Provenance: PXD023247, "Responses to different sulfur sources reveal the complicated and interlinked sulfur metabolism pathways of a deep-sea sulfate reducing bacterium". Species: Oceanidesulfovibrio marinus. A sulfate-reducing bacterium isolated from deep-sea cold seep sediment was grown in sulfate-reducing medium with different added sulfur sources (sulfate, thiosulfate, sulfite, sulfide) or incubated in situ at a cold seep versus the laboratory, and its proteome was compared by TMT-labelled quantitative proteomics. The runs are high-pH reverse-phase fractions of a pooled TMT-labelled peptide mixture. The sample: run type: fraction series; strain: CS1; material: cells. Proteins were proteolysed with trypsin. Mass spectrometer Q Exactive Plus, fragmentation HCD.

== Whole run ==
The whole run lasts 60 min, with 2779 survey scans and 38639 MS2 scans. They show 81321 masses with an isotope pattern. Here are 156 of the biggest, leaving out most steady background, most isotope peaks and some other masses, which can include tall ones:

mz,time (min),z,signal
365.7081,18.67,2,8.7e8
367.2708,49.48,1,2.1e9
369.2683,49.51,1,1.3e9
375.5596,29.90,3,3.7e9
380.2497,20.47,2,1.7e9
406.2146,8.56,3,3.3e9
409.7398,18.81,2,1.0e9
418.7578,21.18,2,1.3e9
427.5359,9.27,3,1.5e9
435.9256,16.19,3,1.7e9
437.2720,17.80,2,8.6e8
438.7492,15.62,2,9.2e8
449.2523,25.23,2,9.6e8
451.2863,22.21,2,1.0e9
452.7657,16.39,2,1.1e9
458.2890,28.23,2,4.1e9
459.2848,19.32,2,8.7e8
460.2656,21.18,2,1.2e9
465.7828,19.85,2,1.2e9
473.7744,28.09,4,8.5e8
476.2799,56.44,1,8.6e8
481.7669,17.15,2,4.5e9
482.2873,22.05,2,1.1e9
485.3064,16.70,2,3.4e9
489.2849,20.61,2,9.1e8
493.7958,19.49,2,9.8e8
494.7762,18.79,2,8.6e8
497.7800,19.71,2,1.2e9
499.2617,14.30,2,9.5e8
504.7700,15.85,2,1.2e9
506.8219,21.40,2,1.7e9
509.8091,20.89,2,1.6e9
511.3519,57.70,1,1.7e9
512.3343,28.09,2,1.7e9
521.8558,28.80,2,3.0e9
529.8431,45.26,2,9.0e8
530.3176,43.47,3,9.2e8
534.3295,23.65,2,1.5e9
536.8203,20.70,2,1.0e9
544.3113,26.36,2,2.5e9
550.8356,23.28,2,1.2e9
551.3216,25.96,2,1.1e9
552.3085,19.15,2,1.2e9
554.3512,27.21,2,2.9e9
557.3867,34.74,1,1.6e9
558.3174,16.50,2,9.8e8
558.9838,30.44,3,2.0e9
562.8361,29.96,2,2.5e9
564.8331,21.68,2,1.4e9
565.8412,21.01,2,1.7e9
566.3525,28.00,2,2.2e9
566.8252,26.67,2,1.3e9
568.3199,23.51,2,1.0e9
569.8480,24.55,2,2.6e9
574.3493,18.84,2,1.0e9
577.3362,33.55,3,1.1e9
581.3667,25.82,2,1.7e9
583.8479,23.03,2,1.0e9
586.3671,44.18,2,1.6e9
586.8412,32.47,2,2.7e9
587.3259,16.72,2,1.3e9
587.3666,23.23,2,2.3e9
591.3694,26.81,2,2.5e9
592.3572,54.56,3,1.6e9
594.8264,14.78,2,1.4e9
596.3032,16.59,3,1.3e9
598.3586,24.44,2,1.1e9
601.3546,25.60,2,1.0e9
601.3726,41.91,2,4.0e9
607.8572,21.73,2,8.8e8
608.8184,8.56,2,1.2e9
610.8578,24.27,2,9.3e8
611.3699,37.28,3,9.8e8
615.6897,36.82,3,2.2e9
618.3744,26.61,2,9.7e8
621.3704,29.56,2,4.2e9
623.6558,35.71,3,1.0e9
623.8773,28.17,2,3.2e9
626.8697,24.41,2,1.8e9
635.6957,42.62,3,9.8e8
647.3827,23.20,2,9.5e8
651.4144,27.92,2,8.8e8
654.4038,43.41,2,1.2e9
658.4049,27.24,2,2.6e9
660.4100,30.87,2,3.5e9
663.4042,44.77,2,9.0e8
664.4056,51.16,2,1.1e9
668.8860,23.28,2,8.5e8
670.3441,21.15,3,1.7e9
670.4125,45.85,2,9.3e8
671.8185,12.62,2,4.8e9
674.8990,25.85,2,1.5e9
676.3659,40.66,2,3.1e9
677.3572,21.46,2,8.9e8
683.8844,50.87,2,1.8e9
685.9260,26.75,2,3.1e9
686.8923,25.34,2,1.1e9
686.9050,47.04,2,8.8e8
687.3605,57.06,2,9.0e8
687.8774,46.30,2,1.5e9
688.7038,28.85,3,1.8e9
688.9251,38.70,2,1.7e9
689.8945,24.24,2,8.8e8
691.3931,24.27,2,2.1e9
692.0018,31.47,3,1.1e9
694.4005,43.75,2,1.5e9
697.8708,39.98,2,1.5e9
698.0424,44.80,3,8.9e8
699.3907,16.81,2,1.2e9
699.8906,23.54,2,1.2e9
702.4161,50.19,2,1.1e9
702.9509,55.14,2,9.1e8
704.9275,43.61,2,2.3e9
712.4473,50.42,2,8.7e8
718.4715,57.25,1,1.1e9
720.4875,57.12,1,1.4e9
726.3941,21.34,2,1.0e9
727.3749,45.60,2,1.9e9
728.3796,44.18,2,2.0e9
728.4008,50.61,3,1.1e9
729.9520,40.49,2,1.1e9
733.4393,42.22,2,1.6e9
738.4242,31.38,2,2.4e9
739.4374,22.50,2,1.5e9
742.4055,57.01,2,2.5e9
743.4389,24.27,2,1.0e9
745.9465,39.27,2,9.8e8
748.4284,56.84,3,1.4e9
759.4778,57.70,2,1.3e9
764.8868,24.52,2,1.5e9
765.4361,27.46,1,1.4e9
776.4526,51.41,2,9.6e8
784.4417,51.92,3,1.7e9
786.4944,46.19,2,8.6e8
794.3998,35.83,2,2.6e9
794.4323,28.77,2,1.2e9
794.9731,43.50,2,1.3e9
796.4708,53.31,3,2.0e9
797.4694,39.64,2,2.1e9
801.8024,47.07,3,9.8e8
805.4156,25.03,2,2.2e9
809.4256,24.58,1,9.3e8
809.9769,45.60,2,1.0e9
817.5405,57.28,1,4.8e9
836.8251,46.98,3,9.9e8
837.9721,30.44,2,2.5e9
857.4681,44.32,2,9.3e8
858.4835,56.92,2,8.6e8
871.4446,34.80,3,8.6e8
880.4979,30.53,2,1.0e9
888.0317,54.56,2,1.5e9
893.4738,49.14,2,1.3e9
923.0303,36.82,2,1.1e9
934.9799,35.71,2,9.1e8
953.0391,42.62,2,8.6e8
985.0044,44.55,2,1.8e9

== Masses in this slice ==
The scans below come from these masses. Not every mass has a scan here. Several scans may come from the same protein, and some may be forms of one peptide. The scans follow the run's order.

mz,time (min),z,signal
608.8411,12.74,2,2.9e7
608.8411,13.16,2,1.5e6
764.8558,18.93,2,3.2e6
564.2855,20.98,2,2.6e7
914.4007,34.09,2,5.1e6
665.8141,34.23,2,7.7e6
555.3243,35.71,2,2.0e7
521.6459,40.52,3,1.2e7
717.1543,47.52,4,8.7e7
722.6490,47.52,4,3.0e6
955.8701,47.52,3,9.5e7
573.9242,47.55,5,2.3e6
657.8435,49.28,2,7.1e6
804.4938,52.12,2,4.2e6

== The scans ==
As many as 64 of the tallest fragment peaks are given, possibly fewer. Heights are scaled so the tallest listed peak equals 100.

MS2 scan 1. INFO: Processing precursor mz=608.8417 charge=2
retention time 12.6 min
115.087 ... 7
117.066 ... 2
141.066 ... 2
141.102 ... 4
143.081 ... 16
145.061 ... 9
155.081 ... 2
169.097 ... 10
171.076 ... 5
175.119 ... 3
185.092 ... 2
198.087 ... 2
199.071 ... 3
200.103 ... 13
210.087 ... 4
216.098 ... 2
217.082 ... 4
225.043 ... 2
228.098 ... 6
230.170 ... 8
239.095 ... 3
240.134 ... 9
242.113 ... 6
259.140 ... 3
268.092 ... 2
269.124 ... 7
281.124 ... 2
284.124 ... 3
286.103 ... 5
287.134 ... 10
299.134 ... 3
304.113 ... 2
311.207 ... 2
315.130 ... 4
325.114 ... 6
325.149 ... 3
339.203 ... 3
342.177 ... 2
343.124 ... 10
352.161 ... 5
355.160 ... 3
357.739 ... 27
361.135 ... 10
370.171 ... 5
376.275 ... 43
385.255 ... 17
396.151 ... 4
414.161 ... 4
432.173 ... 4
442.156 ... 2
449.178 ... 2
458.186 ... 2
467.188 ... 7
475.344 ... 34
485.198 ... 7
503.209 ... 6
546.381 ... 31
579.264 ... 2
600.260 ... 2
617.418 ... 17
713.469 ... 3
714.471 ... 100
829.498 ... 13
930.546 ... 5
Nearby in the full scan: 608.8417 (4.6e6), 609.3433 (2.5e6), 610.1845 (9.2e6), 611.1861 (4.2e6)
Best hit: AAGSTDPAAVK(tmt) (99%)
Matched peaks:
376.275 → y1
475.344 → y2
546.381 → y3
617.418 → y4
714.471 → y5
357.739 → y5^2+
829.498 → y6
930.546 → y7
143.081 → b2
200.103 → b3
287.134 → b4
503.209 → b6
600.260 → b7
269.124 → b4-H2O
370.171 → b5-H2O
485.198 → b6-H2O
115.087 → a2
259.140 → a4
117.066 → int. GS-CO
141.102 → int. PA-CO
145.061 → int. GS
169.097 → int. PA
198.087 → int. AGS-H2O
199.071 → int. TD-H2O
216.098 → int. AGS
217.082 → int. TD
240.134 → int. PAA
284.124 → int. DPA
286.103 → int. STD-H2O
304.113 → int. STD
339.203 → int. PAAV
355.160 → int. DPAA
361.135 → int. GSTD
230.170 → whole tag

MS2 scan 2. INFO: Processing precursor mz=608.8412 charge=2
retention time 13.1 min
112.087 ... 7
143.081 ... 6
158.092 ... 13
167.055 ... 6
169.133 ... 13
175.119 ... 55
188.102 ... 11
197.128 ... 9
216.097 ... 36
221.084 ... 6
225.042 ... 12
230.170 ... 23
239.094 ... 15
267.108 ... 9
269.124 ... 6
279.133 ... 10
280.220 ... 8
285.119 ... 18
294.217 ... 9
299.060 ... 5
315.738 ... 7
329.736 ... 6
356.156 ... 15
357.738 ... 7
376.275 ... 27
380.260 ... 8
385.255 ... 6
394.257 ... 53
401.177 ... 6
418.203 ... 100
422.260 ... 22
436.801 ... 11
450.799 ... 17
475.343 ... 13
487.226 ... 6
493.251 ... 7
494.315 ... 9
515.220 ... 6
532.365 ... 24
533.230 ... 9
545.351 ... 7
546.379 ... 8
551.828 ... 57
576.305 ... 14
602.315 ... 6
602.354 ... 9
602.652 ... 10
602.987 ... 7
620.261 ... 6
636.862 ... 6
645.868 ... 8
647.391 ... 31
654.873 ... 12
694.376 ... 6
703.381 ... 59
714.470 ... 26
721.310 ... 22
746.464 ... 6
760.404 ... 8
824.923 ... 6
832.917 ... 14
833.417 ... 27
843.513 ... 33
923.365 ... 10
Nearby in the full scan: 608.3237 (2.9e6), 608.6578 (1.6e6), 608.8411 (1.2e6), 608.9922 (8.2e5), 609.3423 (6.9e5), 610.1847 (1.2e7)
The same precursor as scan 1. The peaks in common include that scan's b2, y1, y2, y3, y5 and y5^2+.
Best hit: AAGSTDPAAVK(tmt) (80%) / something unlisted (20%)
Matched peaks:
376.275 → y1
475.343 → y2
546.379 → y3
714.470 → y5
357.738 → y5^2+
143.081 → b2
269.124 → b4-H2O
230.170 → whole tag

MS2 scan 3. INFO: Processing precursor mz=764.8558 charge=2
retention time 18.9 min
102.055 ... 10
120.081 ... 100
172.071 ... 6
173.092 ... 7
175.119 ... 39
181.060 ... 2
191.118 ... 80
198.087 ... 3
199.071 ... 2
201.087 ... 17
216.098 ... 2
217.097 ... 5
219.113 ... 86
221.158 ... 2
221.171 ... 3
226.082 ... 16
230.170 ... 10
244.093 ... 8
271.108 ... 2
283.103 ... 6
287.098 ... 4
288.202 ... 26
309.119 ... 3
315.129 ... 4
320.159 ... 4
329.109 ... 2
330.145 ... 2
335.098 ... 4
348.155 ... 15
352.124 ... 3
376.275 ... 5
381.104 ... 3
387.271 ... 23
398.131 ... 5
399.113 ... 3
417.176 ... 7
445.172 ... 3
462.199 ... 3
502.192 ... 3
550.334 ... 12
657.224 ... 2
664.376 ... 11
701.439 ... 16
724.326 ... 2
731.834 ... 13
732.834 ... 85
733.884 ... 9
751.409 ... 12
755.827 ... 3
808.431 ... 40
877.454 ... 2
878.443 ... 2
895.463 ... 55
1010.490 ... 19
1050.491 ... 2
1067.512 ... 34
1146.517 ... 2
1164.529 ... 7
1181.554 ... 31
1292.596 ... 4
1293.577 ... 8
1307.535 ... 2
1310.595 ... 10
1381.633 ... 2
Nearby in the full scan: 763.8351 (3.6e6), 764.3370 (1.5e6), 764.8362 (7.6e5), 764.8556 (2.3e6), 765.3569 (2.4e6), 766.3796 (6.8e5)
Best hit: FAENGDSGSNYVIR (99%)
Matched peaks:
175.119 → y1
288.202 → y2
387.271 → y3
550.334 → y4
664.376 → y5
751.409 → y6
808.431 → y7
895.463 → y8
1010.490 → y9
1067.512 → y10
1181.554 → y11
1310.595 → y12
1381.633 → y13
219.113 → b2
348.155 → b3
462.199 → b4
877.454 → y8-H2O
878.443 → y8-NH3
1050.491 → y10-NH3
1164.529 → y11-NH3
1292.596 → y12-H2O
1293.577 → y12-NH3
330.145 → b3-H2O
445.172 → b4-NH3
502.192 → b5-NH3
191.118 → a2
320.159 → a3
172.071 → int. NG
173.092 → int. AE-CO
201.087 → int. AE
216.098 → int. EN-CO
226.082 → int. EN-H2O
244.093 → int. EN
287.098 → int. NGD
315.129 → int. AEN
102.055 → imm. E
120.081 → imm. F

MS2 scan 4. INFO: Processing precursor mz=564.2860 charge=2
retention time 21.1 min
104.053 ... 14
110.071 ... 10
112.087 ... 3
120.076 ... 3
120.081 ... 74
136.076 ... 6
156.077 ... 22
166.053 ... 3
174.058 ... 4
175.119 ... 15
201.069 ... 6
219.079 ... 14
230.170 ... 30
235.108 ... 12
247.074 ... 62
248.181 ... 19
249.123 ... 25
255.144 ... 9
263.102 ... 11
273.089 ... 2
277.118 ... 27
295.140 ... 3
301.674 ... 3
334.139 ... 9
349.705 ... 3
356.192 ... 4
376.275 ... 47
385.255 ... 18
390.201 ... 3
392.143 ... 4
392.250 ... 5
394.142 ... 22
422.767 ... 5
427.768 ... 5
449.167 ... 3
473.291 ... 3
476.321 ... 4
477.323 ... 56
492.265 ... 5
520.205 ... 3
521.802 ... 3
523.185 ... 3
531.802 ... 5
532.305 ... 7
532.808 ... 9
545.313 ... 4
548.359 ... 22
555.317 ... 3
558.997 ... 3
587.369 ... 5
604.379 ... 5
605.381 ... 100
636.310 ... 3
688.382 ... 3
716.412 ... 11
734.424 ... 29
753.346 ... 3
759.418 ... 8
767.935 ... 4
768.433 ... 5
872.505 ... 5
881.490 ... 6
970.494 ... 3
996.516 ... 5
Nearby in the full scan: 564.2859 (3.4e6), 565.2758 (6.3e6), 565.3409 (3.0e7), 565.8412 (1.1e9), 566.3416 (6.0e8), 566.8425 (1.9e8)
Best hit: MDFEGATK(tmt) (99%)
Matched peaks:
376.275 → y1
477.323 → y2
548.359 → y3
605.381 → y4
734.424 → y5
881.490 → y6
996.516 → y7
247.074 → b2
394.142 → b3
523.185 → b4
587.369 → y4-H2O
716.412 → y5-H2O
219.079 → a2
235.108 → int. DF-CO
249.123 → int. FE-CO
263.102 → int. DF
277.118 → int. FE
334.139 → int. FEG
392.143 → int. DFE
449.167 → int. DFEG
104.053 → imm. M
120.081 → imm. F
230.170 → whole tag

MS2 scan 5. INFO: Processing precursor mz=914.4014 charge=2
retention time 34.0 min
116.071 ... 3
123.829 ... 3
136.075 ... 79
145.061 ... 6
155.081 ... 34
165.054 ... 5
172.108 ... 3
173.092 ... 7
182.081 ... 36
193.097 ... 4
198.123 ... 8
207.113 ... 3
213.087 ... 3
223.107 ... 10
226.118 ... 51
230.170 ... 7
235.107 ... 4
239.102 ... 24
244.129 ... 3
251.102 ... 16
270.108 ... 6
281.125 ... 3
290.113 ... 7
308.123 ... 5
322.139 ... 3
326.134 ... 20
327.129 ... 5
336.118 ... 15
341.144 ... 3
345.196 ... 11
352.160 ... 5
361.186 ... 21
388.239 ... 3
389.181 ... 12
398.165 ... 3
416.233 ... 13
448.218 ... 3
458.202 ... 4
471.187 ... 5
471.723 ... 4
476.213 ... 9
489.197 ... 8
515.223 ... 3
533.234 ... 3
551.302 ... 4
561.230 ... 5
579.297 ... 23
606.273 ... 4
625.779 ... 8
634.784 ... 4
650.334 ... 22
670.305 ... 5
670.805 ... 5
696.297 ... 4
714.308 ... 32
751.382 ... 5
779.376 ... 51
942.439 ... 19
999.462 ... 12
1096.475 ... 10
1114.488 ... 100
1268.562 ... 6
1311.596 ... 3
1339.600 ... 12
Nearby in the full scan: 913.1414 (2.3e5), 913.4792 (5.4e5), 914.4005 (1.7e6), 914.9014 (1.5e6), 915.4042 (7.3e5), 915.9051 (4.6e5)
Best hit: (tmt)-DAYAEYGDPGAYSGY (99%)
Matched peaks:
182.081 → y1
239.102 → y2
326.134 → y3
489.197 → y4
714.308 → y7
345.196 → b1
416.233 → b2
579.297 → b3
650.334 → b4
779.376 → b5
942.439 → b6
999.462 → b7
1114.488 → b8
1268.562 → b10
1339.600 → b11
308.123 → y3-H2O
471.187 → y4-H2O
696.297 → y7-H2O
1096.475 → b8-H2O
388.239 → a2
551.302 → a3
751.382 → a5
1311.596 → a11
145.061 → int. SG
155.081 → int. PG
207.113 → int. AY-CO
213.087 → int. DP
223.107 → int. YS-CO
226.118 → int. PGA
235.107 → int. AY
251.102 → int. YS
270.108 → int. GDP
322.139 → int. AYS
327.129 → int. GDPG
336.118 → int. YGD
341.144 → int. DPGA
389.181 → int. PGAY
476.213 → int. PGAYS
533.234 → int. PGAYSG
136.075 → imm. Y
230.170 → whole tag

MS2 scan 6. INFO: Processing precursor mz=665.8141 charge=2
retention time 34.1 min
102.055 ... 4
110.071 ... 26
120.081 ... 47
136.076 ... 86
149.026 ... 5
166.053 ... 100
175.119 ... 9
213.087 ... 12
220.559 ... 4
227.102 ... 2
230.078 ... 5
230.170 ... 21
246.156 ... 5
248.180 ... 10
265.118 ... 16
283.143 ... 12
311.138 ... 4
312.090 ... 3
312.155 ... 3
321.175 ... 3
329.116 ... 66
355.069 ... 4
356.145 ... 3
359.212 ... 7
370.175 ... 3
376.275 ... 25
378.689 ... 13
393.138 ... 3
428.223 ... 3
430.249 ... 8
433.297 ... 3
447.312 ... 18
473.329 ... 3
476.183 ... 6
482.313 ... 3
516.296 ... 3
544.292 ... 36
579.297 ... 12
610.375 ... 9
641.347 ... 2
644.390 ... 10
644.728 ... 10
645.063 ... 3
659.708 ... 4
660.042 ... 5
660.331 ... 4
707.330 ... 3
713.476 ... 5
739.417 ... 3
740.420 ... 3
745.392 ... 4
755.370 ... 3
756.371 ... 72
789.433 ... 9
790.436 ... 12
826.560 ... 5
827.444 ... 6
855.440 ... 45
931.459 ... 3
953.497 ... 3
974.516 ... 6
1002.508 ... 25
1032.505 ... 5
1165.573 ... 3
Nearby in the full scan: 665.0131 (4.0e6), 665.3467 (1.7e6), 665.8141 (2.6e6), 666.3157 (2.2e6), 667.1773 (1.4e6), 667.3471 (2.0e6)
Best hit: (tmt)-EANPDVFYM(ox) (99%)
Matched peaks:
166.053 → y1
329.116 → y2
476.183 → y3
359.212 → b1
430.249 → b2
544.292 → b3
641.347 → b4
756.371 → b5
855.440 → b6
1002.508 → b7
1165.573 → b8
265.118 → y2-CH4SO
516.296 → a3
827.444 → a6
974.516 → a7
213.087 → int. PD
283.143 → int. FY-CO
311.138 → int. FY
312.155 → int. PDV
102.055 → imm. E
120.081 → imm. F
136.076 → imm. Y
230.170 → whole tag

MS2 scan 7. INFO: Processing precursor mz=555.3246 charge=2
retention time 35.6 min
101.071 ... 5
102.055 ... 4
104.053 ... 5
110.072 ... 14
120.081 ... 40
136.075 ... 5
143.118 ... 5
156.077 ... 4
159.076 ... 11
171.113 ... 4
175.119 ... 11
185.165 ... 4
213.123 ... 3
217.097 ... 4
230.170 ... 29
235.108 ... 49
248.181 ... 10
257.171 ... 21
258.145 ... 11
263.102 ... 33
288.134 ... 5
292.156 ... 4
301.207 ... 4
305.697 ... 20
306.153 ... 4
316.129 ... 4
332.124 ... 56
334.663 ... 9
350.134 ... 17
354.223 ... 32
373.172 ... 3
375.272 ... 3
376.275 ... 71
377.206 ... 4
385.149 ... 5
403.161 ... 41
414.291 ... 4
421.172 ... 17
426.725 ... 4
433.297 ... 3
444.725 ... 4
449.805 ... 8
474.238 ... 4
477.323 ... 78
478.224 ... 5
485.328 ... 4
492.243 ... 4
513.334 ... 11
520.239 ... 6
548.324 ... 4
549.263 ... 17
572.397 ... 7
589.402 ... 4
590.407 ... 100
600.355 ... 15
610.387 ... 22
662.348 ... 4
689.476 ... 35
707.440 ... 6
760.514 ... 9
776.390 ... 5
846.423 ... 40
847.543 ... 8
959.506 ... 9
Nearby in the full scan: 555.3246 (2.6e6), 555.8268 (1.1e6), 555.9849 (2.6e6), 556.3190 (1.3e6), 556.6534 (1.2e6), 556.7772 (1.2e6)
Best hit: DFSAVLTK(tmt) (99%)
Matched peaks:
376.275 → y1
477.323 → y2
590.407 → y3
689.476 → y4
760.514 → y5
847.543 → y6
263.102 → b2
350.134 → b3
421.172 → b4
520.239 → b5
572.397 → y3-H2O
332.124 → b3-H2O
403.161 → b4-H2O
235.108 → a2
492.243 → a5
143.118 → int. AV-CO
159.076 → int. SA
171.113 → int. AV
258.145 → int. SAV
120.081 → imm. F
230.170 → whole tag

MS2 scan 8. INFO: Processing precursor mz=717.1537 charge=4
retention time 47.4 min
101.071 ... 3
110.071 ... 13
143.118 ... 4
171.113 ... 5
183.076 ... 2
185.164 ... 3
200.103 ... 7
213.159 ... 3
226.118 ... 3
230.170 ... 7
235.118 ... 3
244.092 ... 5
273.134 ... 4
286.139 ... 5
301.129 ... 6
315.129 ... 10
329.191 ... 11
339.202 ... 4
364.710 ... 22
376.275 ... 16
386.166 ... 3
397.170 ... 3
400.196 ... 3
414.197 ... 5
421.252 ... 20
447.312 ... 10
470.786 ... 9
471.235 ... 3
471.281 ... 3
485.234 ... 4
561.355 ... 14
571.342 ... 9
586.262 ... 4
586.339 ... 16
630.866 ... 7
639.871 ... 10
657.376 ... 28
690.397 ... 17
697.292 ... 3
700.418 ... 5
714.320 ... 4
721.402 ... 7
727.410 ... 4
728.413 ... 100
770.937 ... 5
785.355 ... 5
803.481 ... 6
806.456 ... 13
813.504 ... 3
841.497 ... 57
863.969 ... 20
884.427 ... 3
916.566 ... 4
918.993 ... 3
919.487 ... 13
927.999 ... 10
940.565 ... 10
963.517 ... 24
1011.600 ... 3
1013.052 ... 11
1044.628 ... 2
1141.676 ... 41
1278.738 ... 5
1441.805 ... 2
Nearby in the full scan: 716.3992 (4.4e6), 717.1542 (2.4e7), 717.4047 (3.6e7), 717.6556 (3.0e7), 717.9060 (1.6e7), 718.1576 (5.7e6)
Best hit: (tmt)-AGIDAAIVAQDAVYHPQLIENAK(tmt) (99%)
Matched peaks:
376.275 → y1
447.312 → y2
561.355 → y3
690.397 → y4
803.481 → y5
916.566 → y6
1044.628 → y7
1141.676 → y8
571.342 → y8^2+
1278.738 → y9
639.871 → y9^2+
1441.805 → y10
721.402 → y10^2+
770.937 → y11^2+
806.456 → y12^2+
863.969 → y13^2+
927.999 → y14^2+
963.517 → y15^2+
1013.052 → y16^2+
586.339 → b4
657.376 → b5
728.413 → b6
841.497 → b7
940.565 → b8
1011.600 → b9
630.866 → y9-H2O^2+
918.993 → y14-H2O^2+
919.487 → y14-NH3^2+
700.418 → a6
813.504 → a7
143.118 → int. GI-CO
171.113 → int. GI
185.164 → int. IV-CO
200.103 → int. AQ
213.159 → int. IV
226.118 → int. PQ
235.118 → int. HP
244.092 → int. QD
273.134 → int. YH-CO
286.139 → int. GID
301.129 → int. YH
315.129 → int. AQD
339.202 → int. PQL
386.166 → int. AQDA
400.196 → int. VYH
414.197 → int. VAQD
471.235 → int. AVYH
101.071 → imm. Q
110.071 → imm. H
230.170 → whole tag

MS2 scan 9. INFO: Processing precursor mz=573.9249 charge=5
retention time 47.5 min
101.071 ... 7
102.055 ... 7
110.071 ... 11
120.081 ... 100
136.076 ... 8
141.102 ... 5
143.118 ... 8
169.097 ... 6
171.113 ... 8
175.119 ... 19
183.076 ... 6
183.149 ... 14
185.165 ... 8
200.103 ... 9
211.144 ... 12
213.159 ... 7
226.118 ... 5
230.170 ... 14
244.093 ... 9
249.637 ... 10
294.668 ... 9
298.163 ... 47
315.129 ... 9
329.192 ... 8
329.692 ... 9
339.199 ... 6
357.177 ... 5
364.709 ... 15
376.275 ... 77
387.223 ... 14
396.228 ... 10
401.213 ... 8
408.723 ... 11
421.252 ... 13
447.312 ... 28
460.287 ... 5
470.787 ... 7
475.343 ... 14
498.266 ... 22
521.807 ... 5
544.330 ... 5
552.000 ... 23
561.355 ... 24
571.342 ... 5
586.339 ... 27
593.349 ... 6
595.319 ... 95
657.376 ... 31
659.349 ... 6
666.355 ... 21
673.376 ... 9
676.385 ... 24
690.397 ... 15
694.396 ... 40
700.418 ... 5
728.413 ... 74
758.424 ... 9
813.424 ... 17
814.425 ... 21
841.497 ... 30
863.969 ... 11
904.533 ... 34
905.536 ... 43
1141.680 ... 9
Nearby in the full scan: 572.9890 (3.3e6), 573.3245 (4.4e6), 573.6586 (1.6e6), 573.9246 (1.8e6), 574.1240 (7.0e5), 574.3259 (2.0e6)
The same neutral mass as scan 8, at another charge and at about the same time. The peaks in common include scan 8's b7, y1, y2, y3, y4, y8, y8^2+ and y13^2+.
Best hit: (tmt)-AGIDAAIVAQDAVYHPQLIENAK(tmt) (90%)
Matched peaks:
376.275 → y1
447.312 → y2
561.355 → y3
690.397 → y4
1141.680 → y8
571.342 → y8^2+
863.969 → y13^2+
586.339 → b4
657.376 → b5
728.413 → b6
841.497 → b7
544.330 → y3-NH3
673.376 → y4-NH3
700.418 → a6
315.129 → int. AQD
339.199 → int. PQL
357.177 → int. IEN
101.071 → imm. Q
102.055 → imm. E
110.071 → imm. H
136.076 → imm. Y
230.170 → whole tag
Looks chimeric with: (tmt)-YLSTPLFAPPPER [z=3] - y1 175.119, y3 401.213, y4 498.266, b3 593.349, y5 595.319, y6 666.355, b4 694.396, y7 813.424, b6 904.533

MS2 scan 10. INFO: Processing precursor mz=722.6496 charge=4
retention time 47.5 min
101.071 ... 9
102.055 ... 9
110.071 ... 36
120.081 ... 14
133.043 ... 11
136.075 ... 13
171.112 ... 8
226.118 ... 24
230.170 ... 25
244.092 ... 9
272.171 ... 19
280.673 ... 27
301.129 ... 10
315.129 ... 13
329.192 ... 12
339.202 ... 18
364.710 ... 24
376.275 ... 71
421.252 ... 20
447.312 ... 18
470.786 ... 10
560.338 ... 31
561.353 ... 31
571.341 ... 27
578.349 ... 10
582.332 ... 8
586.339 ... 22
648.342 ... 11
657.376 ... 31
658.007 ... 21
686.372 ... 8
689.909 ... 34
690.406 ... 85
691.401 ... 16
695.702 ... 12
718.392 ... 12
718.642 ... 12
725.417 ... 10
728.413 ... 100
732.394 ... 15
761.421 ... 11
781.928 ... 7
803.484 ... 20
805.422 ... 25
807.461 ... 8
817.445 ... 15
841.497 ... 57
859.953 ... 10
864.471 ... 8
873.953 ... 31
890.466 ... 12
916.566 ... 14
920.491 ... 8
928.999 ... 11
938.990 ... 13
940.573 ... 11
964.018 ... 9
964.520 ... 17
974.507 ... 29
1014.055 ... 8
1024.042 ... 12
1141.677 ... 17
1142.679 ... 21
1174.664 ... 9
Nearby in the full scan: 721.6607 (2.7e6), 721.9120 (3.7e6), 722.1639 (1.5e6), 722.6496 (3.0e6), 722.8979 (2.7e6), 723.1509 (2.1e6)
Best hit: unidentified

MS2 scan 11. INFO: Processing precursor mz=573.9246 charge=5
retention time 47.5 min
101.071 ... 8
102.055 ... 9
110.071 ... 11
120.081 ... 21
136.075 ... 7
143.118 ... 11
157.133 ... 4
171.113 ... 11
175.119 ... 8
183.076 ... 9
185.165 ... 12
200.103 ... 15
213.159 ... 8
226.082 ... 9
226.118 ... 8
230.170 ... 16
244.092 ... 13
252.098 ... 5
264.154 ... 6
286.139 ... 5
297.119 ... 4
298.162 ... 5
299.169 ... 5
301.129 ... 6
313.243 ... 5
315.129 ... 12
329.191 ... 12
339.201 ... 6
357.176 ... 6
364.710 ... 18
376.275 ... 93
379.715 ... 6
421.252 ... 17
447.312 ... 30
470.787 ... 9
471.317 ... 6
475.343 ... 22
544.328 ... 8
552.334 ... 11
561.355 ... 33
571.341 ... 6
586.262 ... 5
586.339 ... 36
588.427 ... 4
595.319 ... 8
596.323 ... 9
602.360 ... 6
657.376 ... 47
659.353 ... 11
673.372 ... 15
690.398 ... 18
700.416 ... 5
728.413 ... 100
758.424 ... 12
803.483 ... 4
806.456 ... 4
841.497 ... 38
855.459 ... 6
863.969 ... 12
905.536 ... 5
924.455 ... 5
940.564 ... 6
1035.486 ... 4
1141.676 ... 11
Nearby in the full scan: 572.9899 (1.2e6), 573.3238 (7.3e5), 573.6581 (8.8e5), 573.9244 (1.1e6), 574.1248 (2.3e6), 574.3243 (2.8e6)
Same neutral mass as scan 8, at another charge and at about the same time. The peaks in common include scan 8's y2, y3, y4, y5, y8, y8^2+, y12^2+ and y13^2+.
Best hit: (tmt)-AGIDAAIVAQDAVYHPQLIENAK(tmt) (99%)
Matched peaks:
376.275 → y1
447.312 → y2
561.355 → y3
690.398 → y4
803.483 → y5
1141.676 → y8
571.341 → y8^2+
806.456 → y12^2+
863.969 → y13^2+
471.317 → b3
586.339 → b4
657.376 → b5
728.413 → b6
841.497 → b7
940.564 → b8
544.328 → y3-NH3
673.372 → y4-NH3
855.459 → y13-NH3^2+
700.416 → a6
143.118 → int. GI-CO
171.113 → int. GI
185.165 → int. IV-CO
200.103 → int. AQ
213.159 → int. IV
226.118 → int. PQ
244.092 → int. QD
286.139 → int. GID
299.169 → int. VAQ
301.129 → int. YH
315.129 → int. AQD
339.201 → int. PQL
357.176 → int. IEN
101.071 → imm. Q
102.055 → imm. E
110.071 → imm. H
136.075 → imm. Y
230.170 → whole tag

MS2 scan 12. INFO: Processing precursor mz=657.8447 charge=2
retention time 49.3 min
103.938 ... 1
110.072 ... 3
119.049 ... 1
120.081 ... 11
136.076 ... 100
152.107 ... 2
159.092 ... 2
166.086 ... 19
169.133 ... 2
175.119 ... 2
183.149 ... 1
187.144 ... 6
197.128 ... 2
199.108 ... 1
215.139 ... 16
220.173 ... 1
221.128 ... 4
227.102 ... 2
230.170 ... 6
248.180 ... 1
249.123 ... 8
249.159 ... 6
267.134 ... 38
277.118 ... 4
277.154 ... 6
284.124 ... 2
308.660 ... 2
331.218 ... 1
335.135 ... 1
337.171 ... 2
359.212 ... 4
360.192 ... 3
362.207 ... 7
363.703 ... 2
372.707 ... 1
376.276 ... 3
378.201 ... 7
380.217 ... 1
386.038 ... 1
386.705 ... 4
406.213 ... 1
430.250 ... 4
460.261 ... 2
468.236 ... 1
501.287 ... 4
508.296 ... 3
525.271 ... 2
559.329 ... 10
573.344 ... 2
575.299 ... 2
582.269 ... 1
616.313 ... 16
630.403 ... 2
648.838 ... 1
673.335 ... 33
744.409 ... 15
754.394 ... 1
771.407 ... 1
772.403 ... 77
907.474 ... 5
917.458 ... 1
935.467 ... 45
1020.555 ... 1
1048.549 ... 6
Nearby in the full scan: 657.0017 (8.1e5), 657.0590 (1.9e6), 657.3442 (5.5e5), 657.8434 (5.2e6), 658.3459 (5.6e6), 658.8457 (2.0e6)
Best hit: (tmt)-EAADGVYLTF (99%)
Matched peaks:
166.086 → y1
267.134 → y2
380.217 → y3
359.212 → b1
430.250 → b2
501.287 → b3
616.313 → b4
673.335 → b5
772.403 → b6
935.467 → b7
1048.549 → b8
249.123 → y2-H2O
362.207 → y3-H2O
525.271 → y4-H2O
754.394 → b6-H2O
917.458 → b7-H2O
331.218 → a1
744.409 → a6
907.474 → a7
1020.555 → a8
648.838 → prec-H2O^2+
187.144 → int. LT-CO
197.128 → int. LT-H2O
215.139 → int. LT
249.159 → int. YL-CO
277.154 → int. YL
360.192 → int. YLT-H2O
378.201 → int. YLT
120.081 → imm. F
136.076 → imm. Y
230.170 → whole tag

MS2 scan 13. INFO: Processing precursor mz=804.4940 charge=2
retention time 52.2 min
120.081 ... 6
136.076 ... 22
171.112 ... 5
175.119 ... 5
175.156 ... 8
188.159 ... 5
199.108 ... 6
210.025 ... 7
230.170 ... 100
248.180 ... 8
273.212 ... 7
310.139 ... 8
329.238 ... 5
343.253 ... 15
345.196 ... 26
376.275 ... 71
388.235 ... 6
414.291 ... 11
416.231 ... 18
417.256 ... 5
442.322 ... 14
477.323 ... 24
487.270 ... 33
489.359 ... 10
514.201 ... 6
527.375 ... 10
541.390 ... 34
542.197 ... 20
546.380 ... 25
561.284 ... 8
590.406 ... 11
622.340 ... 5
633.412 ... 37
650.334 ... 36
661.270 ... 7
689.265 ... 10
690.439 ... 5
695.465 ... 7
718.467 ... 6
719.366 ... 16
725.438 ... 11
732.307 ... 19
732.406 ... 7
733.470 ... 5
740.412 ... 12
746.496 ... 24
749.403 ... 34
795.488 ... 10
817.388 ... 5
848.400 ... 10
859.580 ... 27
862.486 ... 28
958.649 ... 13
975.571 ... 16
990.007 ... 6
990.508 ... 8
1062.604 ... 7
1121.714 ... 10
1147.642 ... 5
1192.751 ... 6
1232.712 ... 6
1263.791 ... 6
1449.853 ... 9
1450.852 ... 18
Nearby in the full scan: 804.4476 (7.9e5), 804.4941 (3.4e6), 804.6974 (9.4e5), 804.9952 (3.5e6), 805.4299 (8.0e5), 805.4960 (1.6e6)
Best hit: (tmt)-DAAYVLLSGIK(tmt) (99%)
Matched peaks:
376.275 → y1
489.359 → y2
546.380 → y3
633.412 → y4
746.496 → y5
859.580 → y6
958.649 → y7
1121.714 → y8
1192.751 → y9
1263.791 → y10
345.196 → b1
416.231 → b2
487.270 → b3
650.334 → b4
749.403 → b5
862.486 → b6
975.571 → b7
1062.604 → b8
1232.712 → b10
388.235 → a2
622.340 → a4
795.488 → prec-H2O^2+
171.112 → int. GI
136.076 → imm. Y
230.170 → whole tag

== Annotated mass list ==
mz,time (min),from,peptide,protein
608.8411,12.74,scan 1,AAGSTDPAAVK(tmt),Branched-chain amino acid ABC transporter substrate-binding protein (A0A6P1ZNW6)
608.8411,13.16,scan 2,AAGSTDPAAVK(tmt) (uncertain),"Branched-chain amino acid ABC transporter substrate-binding protein (A0A6P1ZNW6), if the peptide is right"
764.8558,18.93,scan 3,FAENGDSGSNYVIR,Branched-chain amino acid ABC transporter substrate-binding protein (A0A6P1ZNW6)
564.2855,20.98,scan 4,MDFEGATK(tmt),Branched-chain amino acid ABC transporter substrate-binding protein (A0A6P1ZNW6)
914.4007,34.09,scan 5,(tmt)-DAYAEYGDPGAYSGY,Branched-chain amino acid ABC transporter substrate-binding protein (A0A6P1ZNW6)
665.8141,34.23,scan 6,(tmt)-EANPDVFYM(ox),Branched-chain amino acid ABC transporter substrate-binding protein (A0A6P1ZNW6)
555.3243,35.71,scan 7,DFSAVLTK(tmt),Branched-chain amino acid ABC transporter substrate-binding protein (A0A6P1ZNW6)
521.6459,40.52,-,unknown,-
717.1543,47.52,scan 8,(tmt)-AGIDAAIVAQDAVYHPQLIENAK(tmt),Branched-chain amino acid ABC transporter substrate-binding protein (A0A6P1ZNW6)
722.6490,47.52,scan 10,unknown,-
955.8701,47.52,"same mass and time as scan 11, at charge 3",(tmt)-AGIDAAIVAQDAVYHPQLIENAK(tmt),Branched-chain amino acid ABC transporter substrate-binding protein (A0A6P1ZNW6)
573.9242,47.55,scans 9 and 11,(tmt)-AGIDAAIVAQDAVYHPQLIENAK(tmt),Branched-chain amino acid ABC transporter substrate-binding protein (A0A6P1ZNW6)
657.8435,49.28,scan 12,(tmt)-EAADGVYLTF,Branched-chain amino acid ABC transporter substrate-binding protein (A0A6P1ZNW6)
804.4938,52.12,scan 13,(tmt)-DAAYVLLSGIK(tmt),Branched-chain amino acid ABC transporter substrate-binding protein (A0A6P1ZNW6)

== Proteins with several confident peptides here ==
- Scans 1, 3, 4, 5, 6, 7, 8, 9, 11, 12 and 13: 9 peptides of Branched-chain amino acid ABC transporter substrate-binding protein (DQK91_04950, A0A6P1ZNW6). These scans cover residues 207-214, 217-225, 243-275, 290-304, 307-328, 334-341 and 345-358 of its 377 residues. Scan 2 may belong here too.